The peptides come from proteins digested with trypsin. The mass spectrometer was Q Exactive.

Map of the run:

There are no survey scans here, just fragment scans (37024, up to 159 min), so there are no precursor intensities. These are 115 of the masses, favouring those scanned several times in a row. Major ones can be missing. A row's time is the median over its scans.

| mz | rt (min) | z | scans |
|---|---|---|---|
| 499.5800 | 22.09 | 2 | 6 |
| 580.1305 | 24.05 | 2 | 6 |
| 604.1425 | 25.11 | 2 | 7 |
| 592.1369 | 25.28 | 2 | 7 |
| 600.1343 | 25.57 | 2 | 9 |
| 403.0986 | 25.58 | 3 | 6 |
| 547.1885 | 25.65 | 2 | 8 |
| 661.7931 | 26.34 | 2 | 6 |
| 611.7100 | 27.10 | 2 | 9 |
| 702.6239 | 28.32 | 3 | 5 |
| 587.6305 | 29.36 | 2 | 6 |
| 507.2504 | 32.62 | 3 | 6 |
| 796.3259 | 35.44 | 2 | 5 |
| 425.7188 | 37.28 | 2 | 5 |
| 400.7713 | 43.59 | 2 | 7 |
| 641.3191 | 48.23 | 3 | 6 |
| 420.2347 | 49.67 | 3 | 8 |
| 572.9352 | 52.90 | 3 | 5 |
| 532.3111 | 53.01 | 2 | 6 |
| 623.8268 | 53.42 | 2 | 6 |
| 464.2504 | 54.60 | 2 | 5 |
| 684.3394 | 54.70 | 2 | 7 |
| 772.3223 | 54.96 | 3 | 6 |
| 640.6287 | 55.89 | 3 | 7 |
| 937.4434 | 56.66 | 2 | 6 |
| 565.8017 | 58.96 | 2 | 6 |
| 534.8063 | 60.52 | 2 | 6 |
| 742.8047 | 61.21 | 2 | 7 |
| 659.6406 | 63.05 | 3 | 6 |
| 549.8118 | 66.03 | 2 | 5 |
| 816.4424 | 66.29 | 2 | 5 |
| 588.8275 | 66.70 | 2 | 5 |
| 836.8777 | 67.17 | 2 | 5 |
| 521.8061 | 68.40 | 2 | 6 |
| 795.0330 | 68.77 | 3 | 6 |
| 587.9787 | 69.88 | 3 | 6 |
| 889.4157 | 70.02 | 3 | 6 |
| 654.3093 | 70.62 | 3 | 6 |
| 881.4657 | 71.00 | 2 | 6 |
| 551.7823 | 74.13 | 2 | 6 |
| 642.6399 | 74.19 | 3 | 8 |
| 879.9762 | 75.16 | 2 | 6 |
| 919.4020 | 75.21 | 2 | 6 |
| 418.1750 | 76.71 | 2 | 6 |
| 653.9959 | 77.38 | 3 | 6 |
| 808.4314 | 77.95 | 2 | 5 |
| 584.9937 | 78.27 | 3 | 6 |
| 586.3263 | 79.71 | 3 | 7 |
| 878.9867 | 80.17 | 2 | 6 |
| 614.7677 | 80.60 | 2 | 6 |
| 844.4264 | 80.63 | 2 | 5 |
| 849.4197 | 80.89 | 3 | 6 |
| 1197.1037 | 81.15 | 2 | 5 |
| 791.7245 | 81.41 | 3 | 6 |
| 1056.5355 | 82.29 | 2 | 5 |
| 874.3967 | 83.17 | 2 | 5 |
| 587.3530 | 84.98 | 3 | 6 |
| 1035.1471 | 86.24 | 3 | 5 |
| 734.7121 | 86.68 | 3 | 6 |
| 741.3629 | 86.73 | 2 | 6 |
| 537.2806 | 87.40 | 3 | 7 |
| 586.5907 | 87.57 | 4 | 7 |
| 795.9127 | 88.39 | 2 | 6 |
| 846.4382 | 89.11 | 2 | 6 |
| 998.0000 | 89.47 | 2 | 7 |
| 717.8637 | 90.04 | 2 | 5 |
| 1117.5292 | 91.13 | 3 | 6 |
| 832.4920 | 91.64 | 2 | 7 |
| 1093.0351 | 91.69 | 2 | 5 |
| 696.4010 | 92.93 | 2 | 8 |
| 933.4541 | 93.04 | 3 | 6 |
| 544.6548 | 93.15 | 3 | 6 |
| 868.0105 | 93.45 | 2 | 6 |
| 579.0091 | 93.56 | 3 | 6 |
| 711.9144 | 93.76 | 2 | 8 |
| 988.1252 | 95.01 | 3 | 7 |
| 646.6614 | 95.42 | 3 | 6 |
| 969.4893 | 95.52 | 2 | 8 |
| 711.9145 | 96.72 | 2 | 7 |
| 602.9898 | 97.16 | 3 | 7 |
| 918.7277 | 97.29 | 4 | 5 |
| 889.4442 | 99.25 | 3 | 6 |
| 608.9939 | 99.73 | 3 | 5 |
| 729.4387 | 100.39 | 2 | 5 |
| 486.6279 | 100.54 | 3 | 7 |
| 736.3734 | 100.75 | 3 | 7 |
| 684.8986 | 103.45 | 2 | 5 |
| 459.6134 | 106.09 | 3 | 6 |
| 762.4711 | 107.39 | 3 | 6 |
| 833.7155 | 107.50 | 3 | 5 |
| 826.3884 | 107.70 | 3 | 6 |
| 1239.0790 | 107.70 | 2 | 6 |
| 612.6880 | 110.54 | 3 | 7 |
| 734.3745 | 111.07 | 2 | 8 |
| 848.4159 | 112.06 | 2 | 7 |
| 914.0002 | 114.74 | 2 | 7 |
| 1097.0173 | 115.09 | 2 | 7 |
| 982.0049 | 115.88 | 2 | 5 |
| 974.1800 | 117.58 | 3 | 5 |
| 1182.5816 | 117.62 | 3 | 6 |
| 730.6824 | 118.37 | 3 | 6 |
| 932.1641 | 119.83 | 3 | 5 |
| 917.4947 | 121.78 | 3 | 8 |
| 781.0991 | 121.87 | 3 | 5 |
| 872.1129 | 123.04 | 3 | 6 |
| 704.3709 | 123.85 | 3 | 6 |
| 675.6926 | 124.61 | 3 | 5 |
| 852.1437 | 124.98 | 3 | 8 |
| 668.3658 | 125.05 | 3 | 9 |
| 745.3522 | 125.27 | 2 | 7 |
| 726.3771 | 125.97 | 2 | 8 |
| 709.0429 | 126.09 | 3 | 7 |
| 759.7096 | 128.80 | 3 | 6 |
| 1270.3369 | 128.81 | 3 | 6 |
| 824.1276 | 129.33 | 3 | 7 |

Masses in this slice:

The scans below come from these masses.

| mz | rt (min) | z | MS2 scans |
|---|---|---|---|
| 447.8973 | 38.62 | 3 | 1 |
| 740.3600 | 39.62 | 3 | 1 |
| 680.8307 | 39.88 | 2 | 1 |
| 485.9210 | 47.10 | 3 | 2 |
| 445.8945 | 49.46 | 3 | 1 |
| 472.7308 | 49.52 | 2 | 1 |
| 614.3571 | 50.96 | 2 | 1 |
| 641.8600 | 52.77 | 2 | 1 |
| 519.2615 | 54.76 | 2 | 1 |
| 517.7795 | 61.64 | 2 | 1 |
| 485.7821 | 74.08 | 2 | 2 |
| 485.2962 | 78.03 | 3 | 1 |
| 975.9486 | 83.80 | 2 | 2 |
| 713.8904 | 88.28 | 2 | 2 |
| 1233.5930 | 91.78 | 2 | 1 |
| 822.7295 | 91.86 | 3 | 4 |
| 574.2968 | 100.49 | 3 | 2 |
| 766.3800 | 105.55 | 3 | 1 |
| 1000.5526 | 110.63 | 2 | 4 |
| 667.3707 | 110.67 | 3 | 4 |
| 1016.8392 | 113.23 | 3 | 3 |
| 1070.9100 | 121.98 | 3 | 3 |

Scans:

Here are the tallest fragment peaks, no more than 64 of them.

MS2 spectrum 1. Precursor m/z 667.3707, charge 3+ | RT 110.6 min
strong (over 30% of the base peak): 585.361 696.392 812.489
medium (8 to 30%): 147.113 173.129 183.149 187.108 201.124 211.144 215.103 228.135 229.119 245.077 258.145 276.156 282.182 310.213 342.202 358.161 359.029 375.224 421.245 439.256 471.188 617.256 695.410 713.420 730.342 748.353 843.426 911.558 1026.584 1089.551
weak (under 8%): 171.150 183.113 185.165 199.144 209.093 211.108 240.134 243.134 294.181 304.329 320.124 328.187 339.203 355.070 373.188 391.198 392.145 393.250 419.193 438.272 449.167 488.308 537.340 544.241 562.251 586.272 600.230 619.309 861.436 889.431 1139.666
Assignments: {"147.113": "y1", "276.156": "y2", "375.224": "y3", "488.308": "y4", "585.361": "y5", "713.420": "y6", "812.489": "y7", "911.558": "y8", "1026.584": "y9", "1139.666": "y10", "201.124": "b2", "619.309": "b6", "748.353": "b7", "861.436": "b8", "1089.551": "b10", "258.145": "y2-H2O", "695.410": "y6-H2O", "696.392": "y6-NH3", "183.113": "b2-H2O", "282.182": "b3-H2O", "339.203": "b4-H2O", "730.342": "b7-H2O", "843.426": "b8-H2O", "173.129": "a2", "171.150": "int(VV-CO)", "183.149": "int(PI-CO)", "187.108": "int(SV)", "199.144": "int(VV)", "211.144": "int(PI)", "215.103": "int(DV)", "228.135": "int(VQ)", "229.119": "int(LD)", "243.134": "int(EL)", "245.077": "int(DE)", "310.213": "int(PIV)", "320.124": "int(GFD)", "328.187": "int(LDV)", "342.202": "int(LLD)", "358.161": "int(DEL)", "391.198": "int(SVGF)", "392.145": "int(FDE)", "419.193": "int(VGFD)", "438.272": "int(VQPI)", "439.256": "int(PIVE)", "449.167": "int(GFDE)"}
Top hit: ISVGFDELLDVVQPIVEK [almost certain]

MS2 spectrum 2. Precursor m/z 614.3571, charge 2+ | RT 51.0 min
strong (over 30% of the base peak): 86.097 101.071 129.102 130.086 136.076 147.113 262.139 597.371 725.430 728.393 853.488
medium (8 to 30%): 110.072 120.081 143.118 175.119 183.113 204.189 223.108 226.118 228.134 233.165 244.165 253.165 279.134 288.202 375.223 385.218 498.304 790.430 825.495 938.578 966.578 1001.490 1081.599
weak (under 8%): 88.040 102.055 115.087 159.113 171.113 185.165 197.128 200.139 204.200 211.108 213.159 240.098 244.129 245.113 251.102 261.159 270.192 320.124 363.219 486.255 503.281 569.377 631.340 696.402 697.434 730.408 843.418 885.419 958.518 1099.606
Assignments: {"147.113": "y1", "262.139": "y2", "375.223": "y3", "503.281": "y4", "631.340": "y5", "730.408": "y6", "958.518": "y8", "270.192": "b2", "385.218": "b3", "498.304": "b4", "597.371": "b5", "725.430": "b6", "363.219": "b6 2+", "853.488": "b7", "966.578": "b8", "1081.599": "b9", "129.102": "y1-H2O", "130.086": "y1-NH3", "244.129": "y2-H2O", "245.113": "y2-NH3", "486.255": "y4-NH3", "253.165": "b2-NH3", "569.377": "a5", "697.434": "a6", "825.495": "a7", "938.578": "a8", "185.165": "int(IV-CO)", "200.139": "int(VQ-CO)", "213.159": "int(IV)", "228.134": "int(VQ)", "86.097": "imm(L/I)", "88.040": "imm(D)", "101.071": "imm(Q)"}
Top hit: LRDIVQQLDK [almost certain]

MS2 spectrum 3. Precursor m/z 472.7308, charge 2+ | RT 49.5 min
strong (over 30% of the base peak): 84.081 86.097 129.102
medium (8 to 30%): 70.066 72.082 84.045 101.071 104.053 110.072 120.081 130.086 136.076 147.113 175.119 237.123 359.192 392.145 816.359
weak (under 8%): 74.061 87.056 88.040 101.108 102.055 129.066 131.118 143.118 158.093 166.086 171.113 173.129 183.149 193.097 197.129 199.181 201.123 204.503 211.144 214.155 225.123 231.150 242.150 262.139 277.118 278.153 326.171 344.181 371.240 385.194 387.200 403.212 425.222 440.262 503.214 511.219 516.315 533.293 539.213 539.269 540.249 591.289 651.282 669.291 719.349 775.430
Assignments: {"147.113": "y1", "278.153": "y2", "425.222": "y3", "540.249": "y4", "669.291": "y5", "816.359": "y6", "129.102": "y1-H2O", "130.086": "y1-NH3", "651.282": "y5-H2O", "387.200": "b3-H2O", "503.214": "b4-NH3", "101.108": "a1", "84.045": "imm(E-H2O)", "84.081": "imm(K-NH3)", "88.040": "imm(D)", "102.055": "imm(E)", "104.053": "imm(M)", "120.081": "imm(F)"}
Top hit: KFEDFMK [almost certain]

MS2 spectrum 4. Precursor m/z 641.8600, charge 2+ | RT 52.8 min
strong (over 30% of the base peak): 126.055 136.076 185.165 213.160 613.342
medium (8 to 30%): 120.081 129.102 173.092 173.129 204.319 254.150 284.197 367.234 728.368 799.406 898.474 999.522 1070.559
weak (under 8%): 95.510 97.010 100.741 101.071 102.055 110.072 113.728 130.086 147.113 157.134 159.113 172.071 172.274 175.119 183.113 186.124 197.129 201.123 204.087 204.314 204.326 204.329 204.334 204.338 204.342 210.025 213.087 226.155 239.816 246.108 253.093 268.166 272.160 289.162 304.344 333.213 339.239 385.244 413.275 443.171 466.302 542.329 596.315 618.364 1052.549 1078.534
Assignments: {"175.119": "y1", "289.162": "y3", "613.342": "y6", "728.368": "y7", "799.406": "y8", "898.474": "y9", "999.522": "y10", "1070.559": "y11", "213.160": "b2", "284.197": "b3", "385.244": "b4", "596.315": "y6-NH3", "1052.549": "y11-H2O", "367.234": "b4-H2O", "466.302": "b5-H2O", "185.165": "a2", "173.092": "int(AT)", "173.129": "int(TV-CO)", "183.113": "int(TV-H2O)", "201.123": "int(TV)", "213.087": "int(DP)", "254.150": "int(ATV-H2O)", "272.160": "int(ATV)"}
Top hit: VLATVADPNLGGR [almost certain]

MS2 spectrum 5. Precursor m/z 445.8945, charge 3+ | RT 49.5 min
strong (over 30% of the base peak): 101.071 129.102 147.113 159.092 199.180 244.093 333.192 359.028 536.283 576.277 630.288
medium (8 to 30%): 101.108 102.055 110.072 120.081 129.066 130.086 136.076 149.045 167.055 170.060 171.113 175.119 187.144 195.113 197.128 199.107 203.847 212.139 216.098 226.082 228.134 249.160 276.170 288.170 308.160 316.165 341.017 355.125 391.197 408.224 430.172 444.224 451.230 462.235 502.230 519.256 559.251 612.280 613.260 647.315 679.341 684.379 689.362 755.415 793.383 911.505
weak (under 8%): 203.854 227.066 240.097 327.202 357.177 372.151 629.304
Assignments: {"147.113": "y1", "333.192": "y2", "462.235": "y3", "576.277": "y4", "689.362": "y5", "276.170": "b2", "391.197": "b3", "519.256": "b4", "647.315": "b5", "129.102": "y1-H2O", "130.086": "y1-NH3", "316.165": "y2-NH3", "444.224": "y3-H2O", "559.251": "y4-NH3", "502.230": "b4-NH3", "629.304": "b5-H2O", "630.288": "b5-NH3", "101.108": "a1", "357.177": "int(INE)", "372.151": "int(DQQ)", "430.172": "int(NEW)", "101.071": "imm(Q)", "102.055": "imm(E)", "120.081": "imm(F)", "159.092": "imm(W)"}
Top hit: KFDQQINEWK [almost certain]

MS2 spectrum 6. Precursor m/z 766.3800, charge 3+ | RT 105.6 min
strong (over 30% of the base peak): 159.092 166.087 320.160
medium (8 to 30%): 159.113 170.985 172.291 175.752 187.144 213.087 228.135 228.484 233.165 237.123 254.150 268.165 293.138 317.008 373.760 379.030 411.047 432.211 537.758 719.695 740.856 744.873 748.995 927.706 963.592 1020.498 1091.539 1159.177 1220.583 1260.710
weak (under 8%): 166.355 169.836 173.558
Assignments: none made
Top hit: none found

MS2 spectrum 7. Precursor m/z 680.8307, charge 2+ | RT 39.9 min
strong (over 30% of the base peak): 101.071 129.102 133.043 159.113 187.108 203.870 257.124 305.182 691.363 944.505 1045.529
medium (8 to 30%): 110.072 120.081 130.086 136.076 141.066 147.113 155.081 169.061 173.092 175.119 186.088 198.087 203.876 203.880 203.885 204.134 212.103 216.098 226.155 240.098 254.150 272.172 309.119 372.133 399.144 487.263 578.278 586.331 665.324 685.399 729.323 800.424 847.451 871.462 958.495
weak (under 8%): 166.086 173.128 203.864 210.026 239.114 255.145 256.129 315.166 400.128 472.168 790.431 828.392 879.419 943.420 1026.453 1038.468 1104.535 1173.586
Assignments: {"147.113": "y1", "204.134": "y2", "305.182": "y3", "578.278": "y6", "691.363": "y7", "790.431": "y8", "847.451": "y9", "944.505": "y10", "1104.535": "y11", "186.088": "b2", "257.124": "b3", "129.102": "y1-H2O", "130.086": "y1-NH3", "187.108": "y2-NH3", "169.061": "b2-NH3", "239.114": "b3-H2O", "240.098": "b3-NH3", "399.144": "b4-H2O", "400.128": "b4-NH3", "1038.468": "b11-H2O", "101.071": "a1", "155.081": "int(PG)", "254.150": "int(PGV)", "133.043": "imm(C(cam))"}
Top hit: QGAC[+57.0215]PGVLTGDTGK [almost certain]

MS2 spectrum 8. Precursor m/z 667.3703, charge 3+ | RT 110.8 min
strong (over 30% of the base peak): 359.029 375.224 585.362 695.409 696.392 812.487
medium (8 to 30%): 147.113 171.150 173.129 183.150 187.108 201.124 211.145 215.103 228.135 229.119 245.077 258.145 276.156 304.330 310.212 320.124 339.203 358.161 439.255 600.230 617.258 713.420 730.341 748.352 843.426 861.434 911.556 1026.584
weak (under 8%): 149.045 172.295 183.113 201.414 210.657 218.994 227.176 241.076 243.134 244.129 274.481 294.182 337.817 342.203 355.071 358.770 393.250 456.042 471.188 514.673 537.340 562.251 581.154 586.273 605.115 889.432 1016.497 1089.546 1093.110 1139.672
Same precursor as scan 1 and at about the same time. Recurring here: that scan's y2, y3, y5, y6, y7, y8, y9 and y10.
Assignments: {"147.113": "y1", "276.156": "y2", "375.224": "y3", "585.362": "y5", "713.420": "y6", "812.487": "y7", "911.556": "y8", "1026.584": "y9", "1139.672": "y10", "201.124": "b2", "748.352": "b7", "861.434": "b8", "1089.546": "b10", "258.145": "y2-H2O", "695.409": "y6-H2O", "696.392": "y6-NH3", "183.113": "b2-H2O", "339.203": "b4-H2O", "730.341": "b7-H2O", "843.426": "b8-H2O", "173.129": "a2", "183.150": "int(PI-CO)", "187.108": "int(SV)", "211.145": "int(PI)", "215.103": "int(DV)", "227.176": "int(LL)", "228.135": "int(VQ)", "229.119": "int(LD)", "243.134": "int(EL)", "244.129": "int(SVG)", "245.077": "int(DE)", "310.212": "int(PIV)", "320.124": "int(GFD)", "342.203": "int(LLD)", "358.161": "int(DEL)", "439.255": "int(PIVE)"}
Top hit: ISVGFDELLDVVQPIVEK [almost certain]

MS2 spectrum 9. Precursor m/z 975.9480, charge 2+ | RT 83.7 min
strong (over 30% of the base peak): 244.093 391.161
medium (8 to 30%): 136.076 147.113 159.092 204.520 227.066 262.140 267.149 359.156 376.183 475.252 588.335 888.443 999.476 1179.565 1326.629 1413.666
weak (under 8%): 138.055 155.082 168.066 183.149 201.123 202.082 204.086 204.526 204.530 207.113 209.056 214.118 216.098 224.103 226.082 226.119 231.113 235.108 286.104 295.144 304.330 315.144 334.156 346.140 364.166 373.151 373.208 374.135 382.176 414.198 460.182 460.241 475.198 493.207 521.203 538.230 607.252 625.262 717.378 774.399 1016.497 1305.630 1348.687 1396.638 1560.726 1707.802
Assignments: {"147.113": "y1", "262.140": "y2", "376.183": "y3", "475.252": "y4", "588.335": "y5", "717.378": "y6", "774.399": "y7", "888.443": "y8", "1016.497": "y9", "1179.565": "y10", "1326.629": "y11", "1413.666": "y12", "1560.726": "y13", "1707.802": "y14", "244.093": "b2", "391.161": "b3", "538.230": "b4", "625.262": "b5", "359.156": "y3-NH3", "999.476": "y9-NH3", "1396.638": "y12-NH3", "226.082": "b2-H2O", "227.066": "b2-NH3", "373.151": "b3-H2O", "374.135": "b3-NH3", "521.203": "b4-NH3", "607.252": "b5-H2O", "216.098": "a2", "207.113": "int(FS-CO)", "214.118": "int(VN)", "235.108": "int(FS)", "267.149": "int(FF-CO)", "295.144": "int(FF)", "364.166": "int(FFS-H2O)", "382.176": "int(FFS)", "414.198": "int(NGEL)", "136.076": "imm(Y)"}
Top hit: DQFFSFYQNGELVNDK [almost certain]

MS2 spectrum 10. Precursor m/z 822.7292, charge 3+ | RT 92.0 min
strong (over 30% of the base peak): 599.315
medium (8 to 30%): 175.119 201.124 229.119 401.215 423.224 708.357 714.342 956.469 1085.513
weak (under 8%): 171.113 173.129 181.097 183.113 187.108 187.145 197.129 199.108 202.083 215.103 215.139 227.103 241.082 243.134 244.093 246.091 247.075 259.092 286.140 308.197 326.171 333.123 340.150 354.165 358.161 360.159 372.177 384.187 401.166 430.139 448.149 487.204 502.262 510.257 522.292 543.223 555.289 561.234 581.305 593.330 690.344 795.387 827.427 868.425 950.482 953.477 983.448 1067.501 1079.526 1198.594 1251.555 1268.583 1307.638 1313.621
Assignments: {"175.119": "y1", "401.215": "y3", "502.262": "y4", "599.315": "y5", "714.342": "y6", "827.427": "y7", "956.469": "y8", "1085.513": "y9", "1198.594": "y10", "1313.621": "y11", "953.477": "y17 2+", "229.119": "b2", "360.159": "b3", "561.234": "b5", "868.425": "b8", "983.448": "b9", "1268.583": "b12", "384.187": "y3-NH3", "581.305": "y5-H2O", "1067.501": "y9-H2O", "543.223": "b5-H2O", "1251.555": "b12-NH3", "201.124": "a2", "171.113": "int(VA)", "181.097": "int(PT-H2O)", "187.108": "int(DV-CO)", "199.108": "int(PT)", "202.083": "int(NS)", "215.103": "int(DV)", "215.139": "int(IE-CO)", "227.103": "int(PE)", "241.082": "int(EE-H2O)", "243.134": "int(IE)", "246.091": "int(MN)", "247.075": "int(DM)", "259.092": "int(EE)", "286.140": "int(DVA)", "308.197": "int(PPL)", "326.171": "int(PLD)", "333.123": "int(MNS)", "340.150": "int(DIE-H2O)", "354.165": "int(IEE-H2O)", "358.161": "int(DIE)", "372.177": "int(IEE)", "401.166": "int(DVAD)", "423.224": "int(PPLD)", "448.149": "int(DMNS)", "487.204": "int(DIEE)", "522.292": "int(PPLDV)", "593.330": "int(PPLDVA)"}
Top hit: IDMNSPPLDVADIEELDPTPER [almost certain]

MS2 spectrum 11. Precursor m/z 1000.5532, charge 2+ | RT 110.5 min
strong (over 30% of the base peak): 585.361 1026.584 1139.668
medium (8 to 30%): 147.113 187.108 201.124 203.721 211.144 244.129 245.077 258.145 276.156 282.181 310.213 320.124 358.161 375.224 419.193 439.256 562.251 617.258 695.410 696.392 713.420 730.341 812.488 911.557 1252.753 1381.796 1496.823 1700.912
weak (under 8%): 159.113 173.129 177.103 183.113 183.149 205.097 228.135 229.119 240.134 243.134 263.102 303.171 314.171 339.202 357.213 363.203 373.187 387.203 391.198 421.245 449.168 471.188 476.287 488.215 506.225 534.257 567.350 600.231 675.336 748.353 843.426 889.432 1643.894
The same neutral mass as scan 1, in a different charge state and at about the same time. Shared peaks include scan 1's y2, y3, y5, y6, y7, y8, y9 and y10.
Assignments: {"147.113": "y1", "276.156": "y2", "375.224": "y3", "585.361": "y5", "713.420": "y6", "812.488": "y7", "911.557": "y8", "1026.584": "y9", "1139.668": "y10", "1252.753": "y11", "1381.796": "y12", "1496.823": "y13", "1643.894": "y14", "1700.912": "y15", "201.124": "b2", "357.213": "b4", "748.353": "b7", "258.145": "y2-H2O", "567.350": "y5-H2O", "695.410": "y6-H2O", "696.392": "y6-NH3", "183.113": "b2-H2O", "282.181": "b3-H2O", "339.202": "b4-H2O", "730.341": "b7-H2O", "843.426": "b8-H2O", "173.129": "a2", "159.113": "int(SV-CO)", "177.103": "int(GF-CO)", "183.149": "int(PI-CO)", "187.108": "int(SV)", "205.097": "int(GF)", "211.144": "int(PI)", "228.135": "int(VQ)", "229.119": "int(LD)", "243.134": "int(EL)", "244.129": "int(SVG)", "245.077": "int(DE)", "263.102": "int(FD)", "310.213": "int(PIV)", "314.171": "int(DVV)", "320.124": "int(GFD)", "358.161": "int(DEL)", "391.198": "int(SVGF)", "419.193": "int(VGFD)", "439.256": "int(PIVE)", "449.168": "int(GFDE)"}
Top hit: ISVGFDELLDVVQPIVEK [almost certain]

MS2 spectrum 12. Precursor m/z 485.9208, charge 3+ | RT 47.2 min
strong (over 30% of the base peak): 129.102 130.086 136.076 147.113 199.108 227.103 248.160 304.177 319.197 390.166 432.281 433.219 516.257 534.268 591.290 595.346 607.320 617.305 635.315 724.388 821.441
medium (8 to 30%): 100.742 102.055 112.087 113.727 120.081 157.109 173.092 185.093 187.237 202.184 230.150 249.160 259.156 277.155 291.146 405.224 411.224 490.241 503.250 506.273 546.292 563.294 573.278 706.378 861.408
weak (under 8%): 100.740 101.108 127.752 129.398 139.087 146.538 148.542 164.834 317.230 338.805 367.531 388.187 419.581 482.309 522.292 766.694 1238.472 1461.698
Assignments: none made
Top hit: unidentified

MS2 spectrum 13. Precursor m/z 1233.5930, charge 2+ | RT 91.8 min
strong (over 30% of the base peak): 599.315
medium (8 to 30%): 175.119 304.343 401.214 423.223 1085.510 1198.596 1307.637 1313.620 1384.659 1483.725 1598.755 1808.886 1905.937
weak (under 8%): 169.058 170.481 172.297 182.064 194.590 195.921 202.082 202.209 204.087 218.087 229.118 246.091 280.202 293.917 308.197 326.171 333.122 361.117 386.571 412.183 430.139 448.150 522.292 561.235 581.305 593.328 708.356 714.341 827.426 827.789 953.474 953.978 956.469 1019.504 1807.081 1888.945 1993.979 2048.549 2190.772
Same neutral mass as scan 10, in a different charge state and at about the same time. Recurring here: that scan's y5, y6, y7, y8, y9, y10, y11 and y17 2+.
Assignments: {"175.119": "y1", "401.214": "y3", "599.315": "y5", "714.341": "y6", "827.426": "y7", "956.469": "y8", "1085.510": "y9", "1198.596": "y10", "1313.620": "y11", "1384.659": "y12", "1483.725": "y13", "1598.755": "y14", "1808.886": "y16", "1905.937": "y17", "953.474": "y17 2+", "229.118": "b2", "561.235": "b5", "581.305": "y5-H2O", "202.082": "int(NS)", "246.091": "int(MN)", "308.197": "int(PPL)", "326.171": "int(PLD)", "333.122": "int(MNS)", "361.117": "int(DMN)", "423.223": "int(PPLD)", "448.150": "int(DMNS)", "522.292": "int(PPLDV)", "593.328": "int(PPLDVA)", "953.978": "y17 2+ 13C"}
Top hit: IDMNSPPLDVADIEELDPTPER [almost certain]

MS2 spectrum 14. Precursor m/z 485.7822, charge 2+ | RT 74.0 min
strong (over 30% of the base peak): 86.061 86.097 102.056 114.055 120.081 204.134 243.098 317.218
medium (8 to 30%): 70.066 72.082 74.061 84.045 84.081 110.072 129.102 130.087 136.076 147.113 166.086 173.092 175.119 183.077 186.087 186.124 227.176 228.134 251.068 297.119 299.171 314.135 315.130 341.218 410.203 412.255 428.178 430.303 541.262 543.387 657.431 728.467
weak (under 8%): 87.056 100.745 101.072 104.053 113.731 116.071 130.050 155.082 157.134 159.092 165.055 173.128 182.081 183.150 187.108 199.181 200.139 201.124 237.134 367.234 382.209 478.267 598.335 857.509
Assignments: {"147.113": "y1", "204.134": "y2", "317.218": "y3", "430.303": "y4", "543.387": "y5", "657.431": "y6", "728.467": "y7", "857.509": "y8", "114.055": "b1", "243.098": "b2", "314.135": "b3", "428.178": "b4", "541.262": "b5", "129.102": "y1-H2O", "130.087": "y1-NH3", "186.124": "y2-H2O", "187.108": "y2-NH3", "86.061": "a1", "186.087": "int(AN)", "199.181": "int(LL-CO)", "200.139": "int(NL-CO)", "227.176": "int(LL)", "228.134": "int(NL)", "297.119": "int(EAN-H2O)", "299.171": "int(ANL)", "315.130": "int(EAN)", "341.218": "int(NLL)", "412.255": "int(ANLL)", "84.045": "imm(E-H2O)", "84.081": "imm(K-NH3)", "86.097": "imm(L/I)", "87.056": "imm(N)", "102.056": "imm(E)"}
Top hit: [+42.0106]-AEANLLLGK [almost certain]

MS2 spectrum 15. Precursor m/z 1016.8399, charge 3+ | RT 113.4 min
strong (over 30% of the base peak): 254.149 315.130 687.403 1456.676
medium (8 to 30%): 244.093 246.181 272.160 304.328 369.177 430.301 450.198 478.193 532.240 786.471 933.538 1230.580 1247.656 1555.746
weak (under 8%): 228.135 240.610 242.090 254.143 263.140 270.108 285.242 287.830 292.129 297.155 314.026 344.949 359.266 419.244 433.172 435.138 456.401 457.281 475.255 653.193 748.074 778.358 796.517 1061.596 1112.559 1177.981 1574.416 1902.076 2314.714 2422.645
Assignments: {"246.181": "y2", "359.266": "y3", "430.301": "y4", "687.403": "y7", "786.471": "y8", "933.538": "y9", "1061.596": "y10", "1247.656": "y12", "272.160": "b3", "254.149": "b3-H2O", "228.135": "int(VGA)", "315.130": "int(GEQ)", "475.255": "int(PLYT)"}
Top hit: ASLMPLYTSESMLTFEGEQFVGAEAIVK [highly likely]

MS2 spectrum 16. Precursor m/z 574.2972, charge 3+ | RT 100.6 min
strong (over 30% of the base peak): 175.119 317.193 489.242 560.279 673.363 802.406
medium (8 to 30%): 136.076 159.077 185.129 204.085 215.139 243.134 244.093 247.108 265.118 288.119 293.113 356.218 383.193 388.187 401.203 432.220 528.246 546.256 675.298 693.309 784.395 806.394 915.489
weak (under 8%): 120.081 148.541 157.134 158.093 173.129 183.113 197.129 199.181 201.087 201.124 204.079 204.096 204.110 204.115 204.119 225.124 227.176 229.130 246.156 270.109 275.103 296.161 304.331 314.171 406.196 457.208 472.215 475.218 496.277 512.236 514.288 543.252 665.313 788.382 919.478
Assignments: none made
Top hit: unknown

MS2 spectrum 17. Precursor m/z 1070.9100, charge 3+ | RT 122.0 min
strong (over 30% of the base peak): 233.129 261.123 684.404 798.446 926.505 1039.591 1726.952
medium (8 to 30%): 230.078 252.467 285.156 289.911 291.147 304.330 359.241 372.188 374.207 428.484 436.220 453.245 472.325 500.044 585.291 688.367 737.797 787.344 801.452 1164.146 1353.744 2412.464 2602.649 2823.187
Assignments: none made
Top hit: no confident match

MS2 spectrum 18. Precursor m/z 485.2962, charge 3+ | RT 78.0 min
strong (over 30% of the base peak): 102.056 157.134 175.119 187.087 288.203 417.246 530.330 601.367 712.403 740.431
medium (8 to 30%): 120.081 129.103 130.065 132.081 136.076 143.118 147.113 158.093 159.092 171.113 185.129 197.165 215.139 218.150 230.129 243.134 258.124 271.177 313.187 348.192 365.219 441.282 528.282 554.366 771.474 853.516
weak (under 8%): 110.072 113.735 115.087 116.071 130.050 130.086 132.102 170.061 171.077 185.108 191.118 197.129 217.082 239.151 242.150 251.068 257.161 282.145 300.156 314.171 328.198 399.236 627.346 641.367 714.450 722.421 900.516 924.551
Assignments: {"175.119": "y1", "288.203": "y2", "417.246": "y3", "530.330": "y4", "601.367": "y5", "714.450": "y6", "771.474": "y7", "900.516": "y8", "257.161": "b2", "328.198": "b3", "441.282": "b4", "554.366": "b5", "740.431": "b7", "853.516": "b8", "924.551": "b9", "158.093": "y1-NH3", "271.177": "y2-NH3", "399.236": "y3-H2O", "239.151": "b2-H2O", "120.081": "b2-H2O 2+", "722.421": "b7-H2O", "143.118": "int(GL-CO)", "157.134": "int(AI-CO)", "171.113": "int(GL)", "185.129": "int(AI)", "215.139": "int(LE-CO)", "242.150": "int(GLA)", "243.134": "int(LE)", "282.145": "int(LEG-H2O)", "300.156": "int(LEG)", "313.187": "int(QAI)", "314.171": "int(AIE)", "102.056": "imm(E)"}
Top hit: KQAILEGLAIELR [almost certain]

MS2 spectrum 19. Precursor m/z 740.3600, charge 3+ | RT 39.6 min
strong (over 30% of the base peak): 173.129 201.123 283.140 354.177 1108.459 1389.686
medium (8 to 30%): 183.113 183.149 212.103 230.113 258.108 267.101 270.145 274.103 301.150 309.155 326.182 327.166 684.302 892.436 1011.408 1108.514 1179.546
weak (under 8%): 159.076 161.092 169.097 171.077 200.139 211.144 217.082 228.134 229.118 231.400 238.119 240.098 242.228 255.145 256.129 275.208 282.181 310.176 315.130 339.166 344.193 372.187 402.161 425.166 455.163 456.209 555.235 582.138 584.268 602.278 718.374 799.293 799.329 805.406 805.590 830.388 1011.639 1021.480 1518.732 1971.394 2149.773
Assignments: {"275.208": "y2", "718.374": "y6", "805.406": "y7", "892.436": "y8", "1021.480": "y9", "1108.514": "y10", "1179.546": "y11", "1389.686": "y13", "1518.732": "y14", "201.123": "b2", "602.278": "b6", "830.388": "b8", "183.113": "b2-H2O", "270.145": "b3-H2O", "327.166": "b4-H2O", "456.209": "b5-H2O", "584.268": "b6-H2O", "173.129": "a2", "274.103": "int(SGE)", "282.181": "int(PLA)", "315.130": "int(GEQ)", "402.161": "int(SGEQ)"}
Top hit: VTSGEQVEPLASESSEQDAKK [almost certain]

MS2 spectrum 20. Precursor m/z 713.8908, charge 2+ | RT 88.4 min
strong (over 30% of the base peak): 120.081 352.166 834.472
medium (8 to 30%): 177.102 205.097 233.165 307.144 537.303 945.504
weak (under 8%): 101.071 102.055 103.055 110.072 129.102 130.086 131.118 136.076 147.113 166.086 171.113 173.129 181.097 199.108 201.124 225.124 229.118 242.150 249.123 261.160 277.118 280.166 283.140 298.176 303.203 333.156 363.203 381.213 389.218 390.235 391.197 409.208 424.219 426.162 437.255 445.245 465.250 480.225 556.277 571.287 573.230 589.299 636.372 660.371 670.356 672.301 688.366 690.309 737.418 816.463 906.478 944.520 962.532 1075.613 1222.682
Assignments: {"147.113": "y1", "303.203": "y3", "390.235": "y4", "537.303": "y5", "636.372": "y6", "737.418": "y7", "834.472": "y8", "962.532": "y9", "1075.613": "y10", "1222.682": "y11", "205.097": "b2", "352.166": "b3", "465.250": "b4", "129.102": "y1-H2O", "130.086": "y1-NH3", "816.463": "y8-H2O", "944.520": "y9-H2O", "945.504": "y9-NH3", "177.102": "a2", "437.255": "a4", "171.113": "int(PT-CO)", "173.129": "int(TV-CO)", "181.097": "int(PT-H2O)", "199.108": "int(PT)", "201.124": "int(TV)", "233.165": "int(FI-CO)", "242.150": "int(IQ)", "261.160": "int(FI)", "280.166": "int(PTV-H2O)", "298.176": "int(PTV)", "389.218": "int(FIQ)", "391.197": "int(VFSG)", "445.245": "int(PTVF)", "589.299": "int(PTVFSG)", "101.071": "imm(Q)", "120.081": "imm(F)"}
Top hit: GFFIQPTVFSGVK [almost certain]

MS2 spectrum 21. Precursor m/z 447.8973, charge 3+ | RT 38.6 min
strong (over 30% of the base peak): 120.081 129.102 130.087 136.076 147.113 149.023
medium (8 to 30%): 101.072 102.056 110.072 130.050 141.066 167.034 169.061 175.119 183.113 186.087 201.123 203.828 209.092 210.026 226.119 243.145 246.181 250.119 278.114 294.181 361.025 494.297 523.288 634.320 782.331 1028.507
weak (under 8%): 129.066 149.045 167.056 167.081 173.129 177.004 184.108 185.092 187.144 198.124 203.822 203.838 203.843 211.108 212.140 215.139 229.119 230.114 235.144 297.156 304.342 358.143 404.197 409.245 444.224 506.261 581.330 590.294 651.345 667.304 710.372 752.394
Assignments: {"147.113": "y1", "246.181": "y2", "409.245": "y3", "523.288": "y4", "651.345": "y5", "752.394": "y6", "1028.507": "y8", "186.087": "b2", "590.294": "b5", "129.102": "y1-H2O", "130.087": "y1-NH3", "506.261": "y4-NH3", "634.320": "y5-NH3", "169.061": "b2-NH3", "297.156": "b3-NH3", "444.224": "b4-NH3", "101.072": "imm(Q)", "102.056": "imm(E)", "120.081": "imm(F)", "136.076": "imm(Y)"}
Top hit: ANKFETQNYVK [more likely than not]

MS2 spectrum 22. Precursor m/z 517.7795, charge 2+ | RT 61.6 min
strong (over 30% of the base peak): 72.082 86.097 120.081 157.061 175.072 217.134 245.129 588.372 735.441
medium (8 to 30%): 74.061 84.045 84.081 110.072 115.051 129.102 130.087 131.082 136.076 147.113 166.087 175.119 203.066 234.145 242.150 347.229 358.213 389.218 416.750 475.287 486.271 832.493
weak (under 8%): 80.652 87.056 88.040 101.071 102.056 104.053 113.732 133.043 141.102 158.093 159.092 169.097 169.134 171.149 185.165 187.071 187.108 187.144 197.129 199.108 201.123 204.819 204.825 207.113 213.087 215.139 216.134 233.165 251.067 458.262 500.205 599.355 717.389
Assignments: {"147.113": "y1", "234.145": "y2", "347.229": "y3", "475.287": "y4", "588.372": "y5", "735.441": "y6", "832.493": "y7", "416.750": "y7 2+", "203.066": "b2", "129.102": "y1-H2O", "130.087": "y1-NH3", "216.134": "y2-H2O", "458.262": "y4-NH3", "175.072": "a2", "201.123": "int(IS)", "213.087": "int(DP)", "217.134": "int(PF-CO)", "242.150": "int(LQ)", "245.129": "int(PF)", "358.213": "int(PFL)", "389.218": "int(FLQ)", "486.271": "int(PFLQ)", "599.355": "int(PFLQI)", "84.045": "imm(Q-NH3)", "84.081": "imm(K-NH3)", "86.097": "imm(L/I)", "88.040": "imm(D)", "101.071": "imm(Q)", "120.081": "imm(F)"}
Top hit: SDPFLQISK [almost certain]

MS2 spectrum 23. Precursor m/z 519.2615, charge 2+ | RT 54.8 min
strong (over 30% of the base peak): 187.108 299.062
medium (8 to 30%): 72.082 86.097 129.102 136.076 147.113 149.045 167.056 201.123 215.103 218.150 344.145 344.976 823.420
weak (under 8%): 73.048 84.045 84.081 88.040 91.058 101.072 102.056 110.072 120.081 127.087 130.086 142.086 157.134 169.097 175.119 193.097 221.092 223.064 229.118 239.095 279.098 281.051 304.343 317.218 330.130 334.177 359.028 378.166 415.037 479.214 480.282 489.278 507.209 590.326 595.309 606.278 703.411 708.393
Assignments: {"147.113": "y1", "218.150": "y2", "317.218": "y3", "480.282": "y4", "595.309": "y5", "708.393": "y6", "823.420": "y7", "215.103": "b2", "330.130": "b3", "129.102": "y1-H2O", "130.086": "y1-NH3", "201.123": "y2-NH3", "88.040": "a1", "187.108": "a2", "229.118": "int(DL)", "279.098": "int(DY)", "334.177": "int(YVA)", "344.145": "int(DLD)", "378.166": "int(DYV)", "507.209": "int(DLDY)", "72.082": "imm(V)", "84.081": "imm(K-NH3)", "86.097": "imm(L/I)", "136.076": "imm(Y)"}
Top hit: DVDLDYVAK [almost certain]

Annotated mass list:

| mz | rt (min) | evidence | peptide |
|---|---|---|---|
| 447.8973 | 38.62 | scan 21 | ANKFETQNYVK (uncertain) |
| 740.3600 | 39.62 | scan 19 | VTSGEQVEPLASESSEQDAKK |
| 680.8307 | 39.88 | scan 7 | QGAC[+57.0215]PGVLTGDTGK |
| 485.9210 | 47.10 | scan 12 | unknown |
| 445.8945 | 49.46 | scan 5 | KFDQQINEWK |
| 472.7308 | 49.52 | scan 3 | KFEDFMK |
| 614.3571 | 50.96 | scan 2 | LRDIVQQLDK |
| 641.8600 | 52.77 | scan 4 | VLATVADPNLGGR |
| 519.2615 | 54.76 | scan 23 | DVDLDYVAK |
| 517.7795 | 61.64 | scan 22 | SDPFLQISK |
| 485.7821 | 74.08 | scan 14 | [+42.0106]-AEANLLLGK |
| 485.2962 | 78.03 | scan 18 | KQAILEGLAIELR |
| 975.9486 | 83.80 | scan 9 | DQFFSFYQNGELVNDK |
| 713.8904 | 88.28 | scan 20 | GFFIQPTVFSGVK |
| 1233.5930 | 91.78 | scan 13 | IDMNSPPLDVADIEELDPTPER |
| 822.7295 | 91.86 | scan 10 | IDMNSPPLDVADIEELDPTPER |
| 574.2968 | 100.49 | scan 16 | unknown |
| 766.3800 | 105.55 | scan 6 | unknown |
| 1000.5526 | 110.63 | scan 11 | ISVGFDELLDVVQPIVEK |
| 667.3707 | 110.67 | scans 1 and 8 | ISVGFDELLDVVQPIVEK |
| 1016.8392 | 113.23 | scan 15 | ASLMPLYTSESMLTFEGEQFVGAEAIVK |
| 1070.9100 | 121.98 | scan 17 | unknown |